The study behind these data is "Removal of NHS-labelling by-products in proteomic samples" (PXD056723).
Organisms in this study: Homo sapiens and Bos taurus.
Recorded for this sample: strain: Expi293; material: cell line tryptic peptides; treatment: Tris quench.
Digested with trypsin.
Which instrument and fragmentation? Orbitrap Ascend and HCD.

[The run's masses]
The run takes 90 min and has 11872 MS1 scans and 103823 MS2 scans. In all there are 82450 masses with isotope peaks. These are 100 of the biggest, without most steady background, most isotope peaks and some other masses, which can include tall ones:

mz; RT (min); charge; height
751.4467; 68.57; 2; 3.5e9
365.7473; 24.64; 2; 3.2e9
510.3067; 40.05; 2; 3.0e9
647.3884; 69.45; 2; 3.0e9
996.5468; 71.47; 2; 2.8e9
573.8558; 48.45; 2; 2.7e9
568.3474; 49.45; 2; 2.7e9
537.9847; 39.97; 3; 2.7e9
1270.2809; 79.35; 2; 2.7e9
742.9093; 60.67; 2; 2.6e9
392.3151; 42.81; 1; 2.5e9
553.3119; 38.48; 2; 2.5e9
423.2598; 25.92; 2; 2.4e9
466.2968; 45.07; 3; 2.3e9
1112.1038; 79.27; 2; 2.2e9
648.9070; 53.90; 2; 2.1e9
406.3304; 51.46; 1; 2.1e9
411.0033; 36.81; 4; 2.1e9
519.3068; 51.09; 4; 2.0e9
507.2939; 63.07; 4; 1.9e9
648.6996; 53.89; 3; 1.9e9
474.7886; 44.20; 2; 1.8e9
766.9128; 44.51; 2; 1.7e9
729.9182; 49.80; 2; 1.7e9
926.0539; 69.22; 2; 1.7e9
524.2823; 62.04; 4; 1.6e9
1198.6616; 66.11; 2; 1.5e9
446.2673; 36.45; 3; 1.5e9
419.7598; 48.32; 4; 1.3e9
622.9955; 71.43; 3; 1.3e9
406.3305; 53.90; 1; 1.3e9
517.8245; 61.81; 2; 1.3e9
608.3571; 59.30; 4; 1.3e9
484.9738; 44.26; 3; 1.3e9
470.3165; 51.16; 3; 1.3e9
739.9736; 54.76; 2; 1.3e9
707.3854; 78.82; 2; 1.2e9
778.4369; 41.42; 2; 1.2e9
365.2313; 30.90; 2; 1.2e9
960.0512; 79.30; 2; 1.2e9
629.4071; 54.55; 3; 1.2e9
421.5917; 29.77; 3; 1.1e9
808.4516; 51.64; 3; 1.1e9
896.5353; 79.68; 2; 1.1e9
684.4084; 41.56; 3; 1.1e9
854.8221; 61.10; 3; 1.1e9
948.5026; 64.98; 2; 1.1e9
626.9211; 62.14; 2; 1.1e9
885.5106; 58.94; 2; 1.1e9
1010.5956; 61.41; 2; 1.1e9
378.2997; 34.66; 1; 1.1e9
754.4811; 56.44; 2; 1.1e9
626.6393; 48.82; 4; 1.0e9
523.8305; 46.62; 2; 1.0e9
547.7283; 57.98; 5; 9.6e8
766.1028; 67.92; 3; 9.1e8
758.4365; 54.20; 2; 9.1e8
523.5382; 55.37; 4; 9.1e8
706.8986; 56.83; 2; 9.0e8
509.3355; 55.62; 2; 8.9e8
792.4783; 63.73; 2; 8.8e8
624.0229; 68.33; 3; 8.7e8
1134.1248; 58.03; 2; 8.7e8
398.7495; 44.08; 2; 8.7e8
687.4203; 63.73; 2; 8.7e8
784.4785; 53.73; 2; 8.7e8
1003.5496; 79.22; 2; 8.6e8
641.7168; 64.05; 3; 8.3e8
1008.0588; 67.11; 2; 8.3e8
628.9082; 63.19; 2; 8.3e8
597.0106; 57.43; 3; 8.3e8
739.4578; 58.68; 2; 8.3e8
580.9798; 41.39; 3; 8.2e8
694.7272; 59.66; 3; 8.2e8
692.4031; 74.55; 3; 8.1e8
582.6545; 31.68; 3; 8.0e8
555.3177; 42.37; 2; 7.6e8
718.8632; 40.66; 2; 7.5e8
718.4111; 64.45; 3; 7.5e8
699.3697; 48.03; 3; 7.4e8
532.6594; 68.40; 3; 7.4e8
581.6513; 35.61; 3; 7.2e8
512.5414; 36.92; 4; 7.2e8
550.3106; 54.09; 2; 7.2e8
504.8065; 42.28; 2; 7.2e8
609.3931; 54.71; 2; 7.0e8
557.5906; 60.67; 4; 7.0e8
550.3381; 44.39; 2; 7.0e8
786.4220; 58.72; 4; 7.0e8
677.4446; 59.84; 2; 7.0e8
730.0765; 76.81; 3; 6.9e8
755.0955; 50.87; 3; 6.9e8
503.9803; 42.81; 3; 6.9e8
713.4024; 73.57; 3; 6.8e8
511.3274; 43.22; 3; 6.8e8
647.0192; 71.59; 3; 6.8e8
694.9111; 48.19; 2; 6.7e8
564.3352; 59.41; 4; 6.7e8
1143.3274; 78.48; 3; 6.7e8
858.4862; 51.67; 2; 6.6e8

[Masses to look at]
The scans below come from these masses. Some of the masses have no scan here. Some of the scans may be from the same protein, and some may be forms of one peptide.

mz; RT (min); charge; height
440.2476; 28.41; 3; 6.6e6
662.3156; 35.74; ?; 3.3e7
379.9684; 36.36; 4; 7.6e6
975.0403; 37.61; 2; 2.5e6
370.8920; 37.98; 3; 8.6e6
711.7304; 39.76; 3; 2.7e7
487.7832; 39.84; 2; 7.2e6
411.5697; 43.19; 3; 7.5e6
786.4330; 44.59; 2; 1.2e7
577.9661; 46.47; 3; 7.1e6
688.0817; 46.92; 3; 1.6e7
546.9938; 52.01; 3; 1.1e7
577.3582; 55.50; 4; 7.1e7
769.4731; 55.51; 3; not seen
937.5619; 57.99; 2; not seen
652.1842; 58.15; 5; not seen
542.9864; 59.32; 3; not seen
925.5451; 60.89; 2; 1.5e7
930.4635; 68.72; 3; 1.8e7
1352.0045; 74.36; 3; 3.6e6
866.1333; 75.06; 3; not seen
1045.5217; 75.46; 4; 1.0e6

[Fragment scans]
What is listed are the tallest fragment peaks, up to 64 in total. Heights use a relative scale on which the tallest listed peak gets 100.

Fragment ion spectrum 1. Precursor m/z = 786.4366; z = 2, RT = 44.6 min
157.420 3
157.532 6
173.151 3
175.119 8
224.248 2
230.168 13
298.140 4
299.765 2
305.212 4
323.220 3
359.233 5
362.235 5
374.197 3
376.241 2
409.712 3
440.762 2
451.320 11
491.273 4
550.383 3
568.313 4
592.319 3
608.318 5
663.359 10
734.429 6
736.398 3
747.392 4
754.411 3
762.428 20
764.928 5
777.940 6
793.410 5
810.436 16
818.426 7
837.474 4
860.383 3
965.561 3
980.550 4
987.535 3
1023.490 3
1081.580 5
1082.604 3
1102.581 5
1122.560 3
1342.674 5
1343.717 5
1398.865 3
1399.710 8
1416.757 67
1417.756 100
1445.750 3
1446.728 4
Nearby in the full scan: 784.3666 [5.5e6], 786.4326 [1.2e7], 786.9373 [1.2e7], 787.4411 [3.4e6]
Fragment matches: 175.12 y1 +R, 359.23 y3 +AL, 810.44 y8, 980.55 y10 +AV, 1081.58 y11 +T, 362.24 b1 +[TMTpro]-G, 491.27 b2 +E, 592.32 b3 +T, 663.36 b4 +A, 762.43 b5 +V, 987.54 b8 +PGA, 568.31 y5-NH3, 793.41 y8-NH3, 734.43 a5, 777.94 parent-NH3++, 298.14 internal APE, 305.21 intact tag
Leading candidate: [TMTpro]-GETAVPGAPEALR (prob. 99%)

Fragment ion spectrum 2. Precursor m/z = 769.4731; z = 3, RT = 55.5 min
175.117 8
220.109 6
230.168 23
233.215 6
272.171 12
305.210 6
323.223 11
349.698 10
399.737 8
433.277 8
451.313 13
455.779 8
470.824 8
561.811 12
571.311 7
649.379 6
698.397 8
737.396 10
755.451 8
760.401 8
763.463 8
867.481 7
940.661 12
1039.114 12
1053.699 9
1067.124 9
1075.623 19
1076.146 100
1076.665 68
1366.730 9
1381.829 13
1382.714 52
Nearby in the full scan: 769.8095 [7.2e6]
Fragment matches: 451.31 y1 +K[TMTpro], 940.66 y3 +GK[TMTpro], 470.82 y3++, 433.28 b1 +[TMTpro]-Q, 698.40 b3 +QH, 349.70 b3++, 455.78 b5++ +VI, 561.81 b7-H2O++
Leading candidate: [TMTpro]-QQHVIETLIGK[TMTpro]K[TMTpro] (prob. 90%)

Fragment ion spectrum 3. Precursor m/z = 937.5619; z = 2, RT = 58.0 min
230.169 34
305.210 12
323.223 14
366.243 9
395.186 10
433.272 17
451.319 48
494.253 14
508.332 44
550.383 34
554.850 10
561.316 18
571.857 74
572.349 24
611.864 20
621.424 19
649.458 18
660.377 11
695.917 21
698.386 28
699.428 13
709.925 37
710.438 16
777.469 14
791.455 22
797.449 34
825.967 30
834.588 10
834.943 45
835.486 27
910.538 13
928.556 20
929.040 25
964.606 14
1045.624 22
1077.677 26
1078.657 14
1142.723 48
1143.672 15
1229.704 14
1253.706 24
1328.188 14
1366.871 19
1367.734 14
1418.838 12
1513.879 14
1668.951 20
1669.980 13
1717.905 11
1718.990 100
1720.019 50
Relative to scan 2, this peptide measures about 432.29 Da lighter. Recurring here: that scan's b1, b3 and y1.
Fragment matches: 451.32 y1 +K[TMTpro], 508.33 y2 +G, 621.42 y3 +I, 964.61 y6 +ETL, 1077.68 y7 +I, 433.27 b1 +[TMTpro]-Q, 698.39 b3 +QH, 797.45 b4 +V, 910.54 b5 +I, 1253.71 b8 +ETL, 928.56 parent-H2O++, 929.04 parent-NH3++, 305.21 intact tag
Leading candidate: [TMTpro]-QQHVIETLIGK[TMTpro] (prob. 99%)

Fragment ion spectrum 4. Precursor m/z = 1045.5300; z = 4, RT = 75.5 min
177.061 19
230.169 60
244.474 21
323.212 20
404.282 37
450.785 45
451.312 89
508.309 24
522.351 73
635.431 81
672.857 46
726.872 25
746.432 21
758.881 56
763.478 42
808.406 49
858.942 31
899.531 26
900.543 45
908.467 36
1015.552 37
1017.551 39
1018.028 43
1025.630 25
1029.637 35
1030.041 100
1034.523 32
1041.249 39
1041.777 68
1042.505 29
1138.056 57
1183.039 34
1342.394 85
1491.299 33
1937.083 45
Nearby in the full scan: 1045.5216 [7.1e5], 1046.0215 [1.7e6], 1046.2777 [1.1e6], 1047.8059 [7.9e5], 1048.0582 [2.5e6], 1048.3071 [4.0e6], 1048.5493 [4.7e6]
Fragment matches: 451.31 y1 +K[TMTpro], 522.35 y2 +A, 635.43 y3 +I, 763.48 y4 +Q, 900.54 y5 +H, 450.79 y5++, 1017.55 y16++, 672.86 b6++, 758.88 b8++ +GD, 808.41 b9++ +V, 858.94 b10++ +T, 908.47 b11++ +V, 1041.25 parent-NH3++++
Leading candidate: [TMTpro]-M[Oxidation]MVDK[TMTpro]DGDVTVTNDGATILSMMDVDHQIAK[TMTpro] (prob. 60%); or [TMTpro]-MM[Oxidation]VDK[TMTpro]DGDVTVTNDGATILSMMDVDHQIAK[TMTpro] (prob. 30%)
The site of the modification is ambiguous.

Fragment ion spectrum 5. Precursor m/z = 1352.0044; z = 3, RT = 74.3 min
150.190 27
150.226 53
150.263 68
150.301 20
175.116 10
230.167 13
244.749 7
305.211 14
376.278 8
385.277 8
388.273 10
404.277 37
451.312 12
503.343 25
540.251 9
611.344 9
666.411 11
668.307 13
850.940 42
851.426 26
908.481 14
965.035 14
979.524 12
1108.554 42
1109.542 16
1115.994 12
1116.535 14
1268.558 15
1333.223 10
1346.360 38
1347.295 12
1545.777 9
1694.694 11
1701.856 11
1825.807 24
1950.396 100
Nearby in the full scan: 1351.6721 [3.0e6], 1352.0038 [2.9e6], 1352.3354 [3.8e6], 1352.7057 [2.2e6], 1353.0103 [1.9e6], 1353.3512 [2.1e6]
Fragment matches: 175.12 y1 +R, 540.25 y4 +YAM, 668.31 y5 +Q, 1268.56 y10, 404.28 b1 +[TMTpro]-V, 503.34 b2 +V, 666.41 b3 +Y, 376.28 a1, 305.21 intact tag
Leading candidate: [TMTpro]-VVYGGGAAEISC[Carbamidomethyl]ALAVSQEADK[TMTpro]C[Carbamidomethyl]PTLEQYAMR at M+1 (prob. 85%)

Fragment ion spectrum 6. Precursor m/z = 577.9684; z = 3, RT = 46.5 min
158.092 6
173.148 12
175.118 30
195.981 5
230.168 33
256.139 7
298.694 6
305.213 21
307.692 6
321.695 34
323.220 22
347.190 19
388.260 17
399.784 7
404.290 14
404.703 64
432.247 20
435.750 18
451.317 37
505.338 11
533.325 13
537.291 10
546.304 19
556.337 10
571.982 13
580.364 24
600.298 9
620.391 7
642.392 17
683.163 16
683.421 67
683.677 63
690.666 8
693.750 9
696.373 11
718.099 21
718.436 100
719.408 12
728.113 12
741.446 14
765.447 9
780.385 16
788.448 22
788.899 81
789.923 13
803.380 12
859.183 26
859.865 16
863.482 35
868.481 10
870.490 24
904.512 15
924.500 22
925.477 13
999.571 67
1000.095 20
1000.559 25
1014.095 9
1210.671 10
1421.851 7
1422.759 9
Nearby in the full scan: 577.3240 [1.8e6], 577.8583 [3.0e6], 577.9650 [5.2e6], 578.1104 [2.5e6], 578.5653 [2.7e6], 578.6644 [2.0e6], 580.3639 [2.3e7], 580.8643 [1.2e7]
Fragment matches: 175.12 y1 +R, 347.19 y5++, 404.70 y6++ +D, 600.30 y9++ +YLD, 404.29 b1 +[TMTpro]-V, 533.33 b2 +E, 924.50 b5 +YLD, 158.09 y1-NH3, 505.34 a2, 305.21 intact tag
Leading candidate: [TMTpro]-VEYLDDRNTFR (prob. 90%)

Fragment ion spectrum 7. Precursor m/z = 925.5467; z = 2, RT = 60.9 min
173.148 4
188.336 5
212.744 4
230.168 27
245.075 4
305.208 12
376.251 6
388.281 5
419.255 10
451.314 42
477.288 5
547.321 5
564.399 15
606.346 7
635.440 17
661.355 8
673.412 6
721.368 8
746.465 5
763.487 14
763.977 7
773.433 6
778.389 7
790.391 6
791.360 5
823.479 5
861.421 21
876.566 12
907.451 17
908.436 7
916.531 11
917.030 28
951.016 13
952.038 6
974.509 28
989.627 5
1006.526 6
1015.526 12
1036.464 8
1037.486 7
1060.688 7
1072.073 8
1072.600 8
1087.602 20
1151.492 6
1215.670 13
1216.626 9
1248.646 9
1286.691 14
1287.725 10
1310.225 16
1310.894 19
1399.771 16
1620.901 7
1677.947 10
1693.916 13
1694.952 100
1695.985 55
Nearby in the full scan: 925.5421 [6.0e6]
Fragment matches: 451.31 y1 +K[TMTpro], 564.40 y2 +I, 635.44 y3 +A, 763.49 y4 +Q, 876.57 y5 +L, 1060.69 y7 +AL, 419.26 b1 +[TMTpro]-N, 547.32 b2 +Q, 661.36 b3 +N, 790.39 b4 +E, 861.42 b5 +A, 974.51 b6 +L, 1087.60 b7 +L, 1215.67 b8 +Q, 1286.69 b9 +A, 1399.77 b10 +I, 746.47 y4-NH3, 916.53 parent-H2O++, 917.03 parent-NH3++
Leading candidate: [TMTpro]-NQNEALLQAIK[TMTpro] (prob. 99%)

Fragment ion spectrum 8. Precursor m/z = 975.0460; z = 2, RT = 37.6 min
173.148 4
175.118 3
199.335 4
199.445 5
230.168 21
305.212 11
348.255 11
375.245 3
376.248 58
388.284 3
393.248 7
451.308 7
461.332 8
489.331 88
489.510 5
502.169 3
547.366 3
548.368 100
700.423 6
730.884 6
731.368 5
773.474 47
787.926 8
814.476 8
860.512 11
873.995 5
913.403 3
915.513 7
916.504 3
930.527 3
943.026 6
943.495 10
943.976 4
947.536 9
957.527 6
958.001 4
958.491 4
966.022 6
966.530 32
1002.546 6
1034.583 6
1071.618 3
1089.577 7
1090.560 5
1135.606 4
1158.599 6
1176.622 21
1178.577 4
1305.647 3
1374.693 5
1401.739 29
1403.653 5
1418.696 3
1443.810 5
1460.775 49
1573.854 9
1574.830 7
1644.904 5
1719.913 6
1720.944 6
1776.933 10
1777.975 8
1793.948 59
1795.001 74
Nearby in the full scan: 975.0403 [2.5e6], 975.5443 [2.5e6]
Fragment matches: 451.31 y1 +K[TMTpro], 548.37 y2 +P, 773.47 y4 +PQ, 860.51 y5 +S, 947.54 y6 +S, 1034.58 y7 +S, 1135.61 y8 +T, 1460.78 y11 +PNN, 730.88 y11++, 1573.85 y12 +L, 376.25 b1 +[TMTpro]-A, 489.33 b2 +L, 700.42 b4 +PN, 814.48 b5 +N, 915.51 b6 +T, 1002.55 b7 +S, 1089.58 b8 +S, 1176.62 b9 +S, 1401.74 b11 +PQ, 930.53 y6-NH3, 1158.60 b9-H2O, 348.26 a1, 461.33 a2, 966.02 parent-H2O++, 966.53 parent-NH3++, 305.21 intact tag
Leading candidate: [TMTpro]-ALPNNTSSSPQPK[TMTpro] (prob. 99%)

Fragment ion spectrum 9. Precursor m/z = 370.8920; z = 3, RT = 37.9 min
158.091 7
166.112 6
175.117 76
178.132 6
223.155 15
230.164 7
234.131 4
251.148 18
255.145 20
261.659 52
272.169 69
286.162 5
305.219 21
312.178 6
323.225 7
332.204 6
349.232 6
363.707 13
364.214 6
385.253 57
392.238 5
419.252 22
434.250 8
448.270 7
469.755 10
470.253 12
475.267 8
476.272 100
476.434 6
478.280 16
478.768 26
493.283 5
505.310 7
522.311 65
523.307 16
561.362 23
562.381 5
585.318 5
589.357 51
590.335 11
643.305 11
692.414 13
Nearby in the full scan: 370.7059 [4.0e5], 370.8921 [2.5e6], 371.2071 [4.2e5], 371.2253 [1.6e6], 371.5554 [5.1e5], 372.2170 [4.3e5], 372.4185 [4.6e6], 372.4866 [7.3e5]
Fragment matches: 175.12 y1 +R, 272.17 y2 +P, 385.25 y3 +L, 522.31 y4 +H, 261.66 y4++, 692.41 y6 +GL, 419.25 b1 +[TMTpro]-N, 476.27 b2 +G, 589.36 b3 +L, 363.71 b4++ +H, 158.09 y1-NH3, 255.15 y2-NH3, 561.36 a3, 223.16 internal LH-CO, 251.15 internal LH
Leading candidate: [TMTpro]-NGLHLPR (prob. 99%)

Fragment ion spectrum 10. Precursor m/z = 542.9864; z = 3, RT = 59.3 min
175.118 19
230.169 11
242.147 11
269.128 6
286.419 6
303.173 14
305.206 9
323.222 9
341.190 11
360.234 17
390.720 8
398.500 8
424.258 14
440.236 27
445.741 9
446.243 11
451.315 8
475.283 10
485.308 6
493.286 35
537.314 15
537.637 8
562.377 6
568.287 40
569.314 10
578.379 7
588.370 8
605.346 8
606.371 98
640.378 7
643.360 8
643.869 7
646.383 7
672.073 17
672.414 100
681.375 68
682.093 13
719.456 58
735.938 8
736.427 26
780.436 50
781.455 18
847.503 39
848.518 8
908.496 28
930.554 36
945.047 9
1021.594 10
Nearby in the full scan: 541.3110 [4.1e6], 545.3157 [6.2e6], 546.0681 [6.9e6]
Fragment matches: 175.12 y1 +R, 303.17 y2 +Q, 440.24 y3 +H, 568.29 y4 +Q, 681.38 y5 +L, 341.19 y5++, 780.44 y6 +V, 390.72 y6++, 908.50 y7 +Q, 1021.59 y8 +L, 493.29 b2 +[TMTpro]-ST, 606.37 b3 +L, 719.46 b4 +L, 847.50 b5 +Q, 446.24 y7-NH3++, 475.28 b2-H2O, 588.37 b3-H2O, 578.38 a3, 537.31 parent-NH3+++, 242.15 internal LQ
Leading candidate: [TMTpro]-STLLQVLQHQR (prob. 99%)

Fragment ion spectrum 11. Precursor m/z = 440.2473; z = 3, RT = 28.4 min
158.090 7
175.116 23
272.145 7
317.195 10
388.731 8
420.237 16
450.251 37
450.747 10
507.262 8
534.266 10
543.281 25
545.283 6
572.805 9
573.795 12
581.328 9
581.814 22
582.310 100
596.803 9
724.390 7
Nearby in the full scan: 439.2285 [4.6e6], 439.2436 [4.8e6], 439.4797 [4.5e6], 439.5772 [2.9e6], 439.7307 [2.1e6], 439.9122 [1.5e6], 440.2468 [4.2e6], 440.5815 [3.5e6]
Fragment matches: 175.12 y1 +R, 317.20 y3 +AA, 543.28 y5 +PE, 272.15 y5++, 450.25 y8++ +SLR, 420.24 b1 +[TMTpro]-D, 507.26 b2 +S, 388.73 b4++ +LR, 572.81 b8++, 158.09 y1-NH3
Leading candidate: [TMTpro]-DSLRPEAAR (prob. 98%)

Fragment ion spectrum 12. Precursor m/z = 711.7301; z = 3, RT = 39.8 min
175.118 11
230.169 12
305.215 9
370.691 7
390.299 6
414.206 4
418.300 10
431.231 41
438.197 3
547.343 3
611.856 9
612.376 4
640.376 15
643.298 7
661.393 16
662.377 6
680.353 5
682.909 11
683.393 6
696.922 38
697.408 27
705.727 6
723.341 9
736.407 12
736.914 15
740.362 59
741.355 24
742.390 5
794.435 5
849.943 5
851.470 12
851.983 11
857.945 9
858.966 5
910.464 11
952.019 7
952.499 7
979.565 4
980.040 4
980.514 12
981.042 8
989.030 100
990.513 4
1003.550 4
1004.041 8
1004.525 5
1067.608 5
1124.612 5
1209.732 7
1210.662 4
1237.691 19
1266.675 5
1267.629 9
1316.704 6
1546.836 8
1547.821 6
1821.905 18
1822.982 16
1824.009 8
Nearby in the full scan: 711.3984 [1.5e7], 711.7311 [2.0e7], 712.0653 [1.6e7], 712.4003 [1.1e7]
Fragment matches: 175.12 y1 +R, 740.36 y6, 370.69 y6++, 910.46 y8 +GL, 418.30 b1 +[TMTpro]-L, 1067.61 b6, 1124.61 b7 +G, 697.41 b10++ +VGL, 794.44 b12++ +HG, 858.97 b13++ +E, 980.04 b15++ +LE, 723.34 y6-NH3, 849.94 y15-NH3++, 390.30 a1, 705.73 parent-H2O+++, 305.22 intact tag
Leading candidate: [TMTpro]-LC[Carbamidomethyl]HVPRGVGLHGELER (prob. 45%)

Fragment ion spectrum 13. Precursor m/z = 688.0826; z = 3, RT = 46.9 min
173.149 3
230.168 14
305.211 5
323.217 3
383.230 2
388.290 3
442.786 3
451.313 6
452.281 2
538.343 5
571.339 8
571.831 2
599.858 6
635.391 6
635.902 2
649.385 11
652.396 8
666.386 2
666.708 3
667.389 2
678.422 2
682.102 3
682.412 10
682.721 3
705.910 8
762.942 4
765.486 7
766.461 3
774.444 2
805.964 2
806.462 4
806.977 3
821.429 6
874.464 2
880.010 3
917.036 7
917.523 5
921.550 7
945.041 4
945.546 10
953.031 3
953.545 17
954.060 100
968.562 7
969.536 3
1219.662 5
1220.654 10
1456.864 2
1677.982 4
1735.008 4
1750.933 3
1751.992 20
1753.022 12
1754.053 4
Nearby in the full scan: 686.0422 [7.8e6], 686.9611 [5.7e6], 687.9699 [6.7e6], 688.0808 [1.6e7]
Fragment matches: 451.31 y1 +K[TMTpro], 538.34 y2 +S, 652.40 y3 +N, 765.49 y4 +L, 921.55 y6 +GV, 452.28 b1 +[TMTpro]-F, 442.79 b2++ +K[TMTpro], 571.34 b4++ +QE, 599.86 b5++ +G, 649.39 b6++ +V, 762.94 b8++ +LN, 806.46 b9++ +S, 682.41 parent-NH3+++, 305.21 intact tag
Leading candidate: [TMTpro]-FK[TMTpro]QEGVLNSK[TMTpro] (prob. 99%)

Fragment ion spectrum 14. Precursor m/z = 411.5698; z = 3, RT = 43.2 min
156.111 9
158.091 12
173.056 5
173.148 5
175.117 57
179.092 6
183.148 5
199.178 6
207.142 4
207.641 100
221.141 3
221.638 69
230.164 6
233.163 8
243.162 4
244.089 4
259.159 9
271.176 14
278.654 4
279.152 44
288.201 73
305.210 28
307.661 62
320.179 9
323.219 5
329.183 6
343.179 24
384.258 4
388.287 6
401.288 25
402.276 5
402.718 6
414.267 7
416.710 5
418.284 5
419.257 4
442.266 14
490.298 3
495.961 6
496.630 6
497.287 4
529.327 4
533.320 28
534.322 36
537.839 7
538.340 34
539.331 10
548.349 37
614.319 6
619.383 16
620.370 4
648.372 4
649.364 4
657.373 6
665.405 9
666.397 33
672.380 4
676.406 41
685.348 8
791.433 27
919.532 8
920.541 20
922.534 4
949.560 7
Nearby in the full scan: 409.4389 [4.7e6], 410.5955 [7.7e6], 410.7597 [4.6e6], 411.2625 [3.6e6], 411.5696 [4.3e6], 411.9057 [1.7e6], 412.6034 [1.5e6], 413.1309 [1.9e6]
Fragment matches: 175.12 y1 +R, 288.20 y2 +I, 401.29 y3 +L, 548.35 y4 +F, 619.38 y5 +A, 676.41 y6 +G, 791.43 y7 +D, 442.27 b1 +[TMTpro]-H, 221.64 b1++, 279.15 b2++ +D, 614.32 b3 +G, 307.66 b3++, 685.35 b4 +A, 343.18 b4++, 416.71 b5++ +F, 158.09 y1-NH3, 271.18 y2-NH3, 384.26 y3-NH3, 414.27 a1, 244.09 internal DGA, 305.21 intact tag
Leading candidate: [TMTpro]-HDGAFLIR (prob. 99%)

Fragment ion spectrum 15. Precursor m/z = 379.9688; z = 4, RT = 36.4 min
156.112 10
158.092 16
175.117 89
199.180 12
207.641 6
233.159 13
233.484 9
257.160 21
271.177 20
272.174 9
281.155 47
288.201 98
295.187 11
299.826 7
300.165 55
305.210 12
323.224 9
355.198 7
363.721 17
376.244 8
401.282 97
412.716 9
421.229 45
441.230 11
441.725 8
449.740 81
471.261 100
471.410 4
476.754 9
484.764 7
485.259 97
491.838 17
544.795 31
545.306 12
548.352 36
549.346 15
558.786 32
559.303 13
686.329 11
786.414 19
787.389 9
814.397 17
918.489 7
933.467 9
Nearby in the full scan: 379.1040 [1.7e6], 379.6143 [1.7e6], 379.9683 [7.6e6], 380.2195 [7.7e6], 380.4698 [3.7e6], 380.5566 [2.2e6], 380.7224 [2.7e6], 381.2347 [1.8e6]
Against scan 14, this peptide measures about 284.16 Da heavier. The peaks in common include scan 14's y1, y2, y3 and y4. Shifted by that mass, divided by the ion's charge: that scan's b1++ to 363.72 (b3++ here), b2++ to 421.23 (b4++ here), b3++ to 449.74 (b5++ here), b4++ to 485.26 (b6++ here), b5++ to 558.79 (b7++ here).
Fragment matches: 175.12 y1 +R, 288.20 y2 +I, 401.28 y3 +L, 548.35 y4 +F, 295.19 b2++ +[TMTpro]-QR, 363.72 b3++ +H, 421.23 b4++ +D, 281.16 b4+++, 449.74 b5++ +G, 300.17 b5+++, 485.26 b6++ +A, 558.79 b7++ +F, 158.09 y1-NH3, 271.18 y2-NH3, 355.20 b3-NH3++, 412.72 b4-NH3++, 441.23 b5-NH3++, 305.21 intact tag
Leading candidate: [TMTpro]-QRHDGAFLIR (prob. 99%)

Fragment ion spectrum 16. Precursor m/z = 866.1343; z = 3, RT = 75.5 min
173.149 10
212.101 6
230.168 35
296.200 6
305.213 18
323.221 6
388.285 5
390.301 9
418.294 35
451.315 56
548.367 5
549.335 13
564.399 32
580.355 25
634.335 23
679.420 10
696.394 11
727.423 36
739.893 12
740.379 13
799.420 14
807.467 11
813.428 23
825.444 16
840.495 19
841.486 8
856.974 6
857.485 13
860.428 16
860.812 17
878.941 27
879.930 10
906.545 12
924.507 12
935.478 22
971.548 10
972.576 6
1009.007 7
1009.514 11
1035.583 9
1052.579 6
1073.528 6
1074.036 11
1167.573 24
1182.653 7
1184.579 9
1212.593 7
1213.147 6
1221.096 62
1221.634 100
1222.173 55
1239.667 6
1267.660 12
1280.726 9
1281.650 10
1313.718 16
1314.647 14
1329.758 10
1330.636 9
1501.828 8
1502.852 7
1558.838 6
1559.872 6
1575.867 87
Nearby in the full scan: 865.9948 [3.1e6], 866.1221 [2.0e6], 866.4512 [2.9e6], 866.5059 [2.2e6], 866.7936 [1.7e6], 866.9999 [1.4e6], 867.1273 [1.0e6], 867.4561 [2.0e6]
Fragment matches: 451.32 y1 +K[TMTpro], 580.36 y2 +E, 727.42 y3 +F, 840.50 y4 +L, 971.55 y5 +M, 860.43 y12++, 1267.66 b9, 634.34 b9++, 739.89 b11++ +PN, 813.43 b12++ +F, 878.94 b13++ +M, 935.48 b14++ +L, 1009.01 b15++ +F, 1073.53 b16++ +E, 879.93 y13-H2O++, 549.34 b2-H2O, 1239.67 a9, 212.10 internal PGG, 305.21 intact tag, 1009.51 b15++ isotope, 1074.04 b16++ isotope
Leading candidate: [TMTpro]-YVRPGGGFEPNFMLFEK[TMTpro] (prob. 90%)
Apparently also in the isolation window: [TMTpro]-IMFEVQDLK[TMTpro] [z=2] - 564.40 y2, 679.42 y3, 825.44 b4, 906.55 y5, 924.51 b5, 1182.65 y7

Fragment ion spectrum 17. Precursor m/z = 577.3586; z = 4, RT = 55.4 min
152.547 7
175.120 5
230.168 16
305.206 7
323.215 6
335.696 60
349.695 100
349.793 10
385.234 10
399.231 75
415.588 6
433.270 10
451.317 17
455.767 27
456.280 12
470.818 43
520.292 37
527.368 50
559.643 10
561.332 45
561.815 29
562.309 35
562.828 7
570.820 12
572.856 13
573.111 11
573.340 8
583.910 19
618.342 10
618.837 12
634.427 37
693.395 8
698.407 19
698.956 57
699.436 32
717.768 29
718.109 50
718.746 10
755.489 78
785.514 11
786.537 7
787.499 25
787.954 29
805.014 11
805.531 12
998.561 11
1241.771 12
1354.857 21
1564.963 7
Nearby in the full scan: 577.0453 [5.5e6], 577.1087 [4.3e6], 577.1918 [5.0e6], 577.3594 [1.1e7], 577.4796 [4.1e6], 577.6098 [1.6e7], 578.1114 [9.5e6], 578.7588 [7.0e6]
The same neutral mass as scan 2, at another charge and at about the same time. Shared peaks include that scan's b1, b3++, b5++, y1 and y3++.
Fragment matches: 451.32 y1 +K[TMTpro], 470.82 y3++ +GK[TMTpro], 527.37 y4++ +I, 583.91 y5++ +L, 634.43 y6++ +T, 698.96 y7++ +E, 755.49 y8++ +I, 805.01 y9++ +V, 433.27 b1 +[TMTpro]-Q, 561.33 b2 +Q, 349.70 b3++ +H, 399.23 b4++ +V, 455.77 b5++ +I, 520.29 b6++ +E, 570.82 b7++ +T, 561.82 b7-H2O++, 562.31 b7-NH3++, 618.34 b8-H2O++, 618.84 b8-NH3++, 572.86 parent-H2O++++, 573.11 parent-NH3++++
Leading candidate: [TMTpro]-QQHVIETLIGK[TMTpro]K[TMTpro] (prob. 99%)

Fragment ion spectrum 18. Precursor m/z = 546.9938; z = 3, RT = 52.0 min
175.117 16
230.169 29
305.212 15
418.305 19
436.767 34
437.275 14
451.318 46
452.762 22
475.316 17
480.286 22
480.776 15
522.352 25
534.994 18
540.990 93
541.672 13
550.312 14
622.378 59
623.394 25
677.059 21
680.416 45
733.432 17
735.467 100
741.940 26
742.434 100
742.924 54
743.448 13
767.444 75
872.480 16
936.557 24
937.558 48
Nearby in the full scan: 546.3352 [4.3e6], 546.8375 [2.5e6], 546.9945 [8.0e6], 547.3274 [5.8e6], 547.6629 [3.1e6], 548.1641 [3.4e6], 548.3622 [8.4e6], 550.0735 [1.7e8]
Fragment matches: 451.32 y1 +K[TMTpro], 522.35 y2 +A, 623.39 y3 +T, 680.42 y4 +G, 767.44 y5 +S, 452.76 y6++ +H, 418.31 b1 +[TMTpro]-L, 475.32 b2 +G, 622.38 b3 +F, 735.47 b4 +L, 436.77 b5++ +H, 480.29 b6++ +S, 550.31 b8-H2O++, 540.99 parent-H2O+++, 305.21 intact tag
Leading candidate: [TMTpro]-LGFLHSGTAK[TMTpro] (prob. 99%)

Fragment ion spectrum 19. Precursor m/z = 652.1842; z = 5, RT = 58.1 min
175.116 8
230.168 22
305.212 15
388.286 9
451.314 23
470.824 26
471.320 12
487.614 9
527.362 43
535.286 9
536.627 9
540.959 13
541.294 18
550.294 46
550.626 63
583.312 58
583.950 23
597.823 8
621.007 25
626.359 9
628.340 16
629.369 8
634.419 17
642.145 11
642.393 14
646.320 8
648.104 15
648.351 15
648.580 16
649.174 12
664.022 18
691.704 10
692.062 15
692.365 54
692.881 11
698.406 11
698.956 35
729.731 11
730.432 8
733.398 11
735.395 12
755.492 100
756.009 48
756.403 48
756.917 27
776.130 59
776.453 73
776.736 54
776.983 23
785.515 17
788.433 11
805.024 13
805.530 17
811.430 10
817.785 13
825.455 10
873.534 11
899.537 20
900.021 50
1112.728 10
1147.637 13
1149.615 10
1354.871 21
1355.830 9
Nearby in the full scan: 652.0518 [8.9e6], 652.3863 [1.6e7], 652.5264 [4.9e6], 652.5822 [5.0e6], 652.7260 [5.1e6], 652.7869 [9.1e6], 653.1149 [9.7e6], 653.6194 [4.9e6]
Compared with scan 17, this peptide measures about 950.48 Da heavier. Shared peaks include scan 17's y1, y3++, y4++, y6++, y7++, y8++ and y9++.
Fragment matches: 451.31 y1 +K[TMTpro], 470.82 y3++ +GK[TMTpro], 527.36 y4++ +I, 634.42 y6++ +TL, 698.96 y7++ +E, 755.49 y8++ +I, 805.02 y9++ +V, 628.34 b6++, 692.37 b7++ +Q, 756.40 b8++ +Q, 550.29 b9+++ +H, 583.31 b10+++ +V, 621.01 b11+++ +I, 664.02 b12+++ +E, 735.40 b14+++ +TL, 648.58 parent-H2O^5, 305.21 intact tag, 550.63 b9+++ isotope, 805.53 y9++ isotope
Leading candidate: [TMTpro]-GTNDMK[TMTpro]QQHVIETLIGK[TMTpro]K[TMTpro] (prob. 99%)

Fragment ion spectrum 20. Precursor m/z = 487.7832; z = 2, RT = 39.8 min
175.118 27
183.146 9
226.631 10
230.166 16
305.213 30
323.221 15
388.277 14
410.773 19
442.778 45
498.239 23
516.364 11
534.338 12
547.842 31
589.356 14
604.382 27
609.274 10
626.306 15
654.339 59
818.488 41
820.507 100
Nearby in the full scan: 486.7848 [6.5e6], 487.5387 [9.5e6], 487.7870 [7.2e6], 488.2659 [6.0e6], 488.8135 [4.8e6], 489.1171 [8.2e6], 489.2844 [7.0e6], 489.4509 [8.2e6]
Fragment matches: none made
Leading candidate: unknown

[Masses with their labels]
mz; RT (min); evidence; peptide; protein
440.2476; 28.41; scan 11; [TMTpro]-DSLRPEAAR; THOP1
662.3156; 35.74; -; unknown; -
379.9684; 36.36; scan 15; [TMTpro]-QRHDGAFLIR; GRB2
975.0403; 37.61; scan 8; [TMTpro]-ALPNNTSSSPQPK[TMTpro]; TP53
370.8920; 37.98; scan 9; [TMTpro]-NGLHLPR; THOP1
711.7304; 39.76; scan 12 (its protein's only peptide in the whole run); [TMTpro]-LC[Carbamidomethyl]HVPRGVGLHGELER (only a guess); UFSP1, if the peptide is right (rests on one peptide)
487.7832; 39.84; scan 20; unknown; -
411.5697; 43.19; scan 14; [TMTpro]-HDGAFLIR; GRB2
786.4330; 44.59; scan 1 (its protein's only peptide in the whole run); [TMTpro]-GETAVPGAPEALR; PGP (rests on one peptide)
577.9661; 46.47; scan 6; [TMTpro]-VEYLDDRNTFR; TP53
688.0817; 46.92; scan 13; [TMTpro]-FK[TMTpro]QEGVLNSK[TMTpro]; THOP1
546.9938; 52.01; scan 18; [TMTpro]-LGFLHSGTAK[TMTpro]; TP53
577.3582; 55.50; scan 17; [TMTpro]-QQHVIETLIGK[TMTpro]K[TMTpro]; CCT5
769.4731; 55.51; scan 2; [TMTpro]-QQHVIETLIGK[TMTpro]K[TMTpro]; CCT5
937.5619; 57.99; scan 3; [TMTpro]-QQHVIETLIGK[TMTpro]; CCT5
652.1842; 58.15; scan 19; [TMTpro]-GTNDMK[TMTpro]QQHVIETLIGK[TMTpro]K[TMTpro]; CCT5
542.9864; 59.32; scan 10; [TMTpro]-STLLQVLQHQR; TTC4
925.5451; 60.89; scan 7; [TMTpro]-NQNEALLQAIK[TMTpro]; TTC4
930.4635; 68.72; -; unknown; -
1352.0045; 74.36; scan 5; [TMTpro]-VVYGGGAAEISC[Carbamidomethyl]ALAVSQEADK[TMTpro]C[Carbamidomethyl]PTLEQYAMR at M+1; CCT5
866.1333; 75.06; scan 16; [TMTpro]-YVRPGGGFEPNFMLFEK[TMTpro]; GPX1
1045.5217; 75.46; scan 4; [TMTpro]-M[Oxidation]MVDK[TMTpro]DGDVTVTNDGATILSMMDVDHQIAK[TMTpro] (site uncertain); CCT5

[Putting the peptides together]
- Scans 2, 3, 4, 5, 17 and 19: 5 peptides of T-complex protein 1 subunit epsilon (CCT5, P48643). These scans cover residues 60-89, 418-449 and 497-514 of its 541 residues.
- Scans 6, 8 and 18: 3 peptides of Cellular tumor antigen p53 (TP53, P04637). These scans cover residues 111-120, 203-213 and 307-319 of its 393 residues.
- Scans 7 and 10: 2 peptides of Tetratricopeptide repeat protein 4 (TTC4, O95801). These scans cover residues 217-227 and 344-354 of its 387 residues.
- Scans 9, 11 and 13: 3 peptides of Thimet oligopeptidase (THOP1, P52888). These scans cover residues 132-140, 152-158 and 627-636 of its 689 residues.
- Scans 14 and 15: 2 peptides of Growth factor receptor-bound protein 2 (GRB2, P62993). These scans cover residues 77-86 of its 217 residues.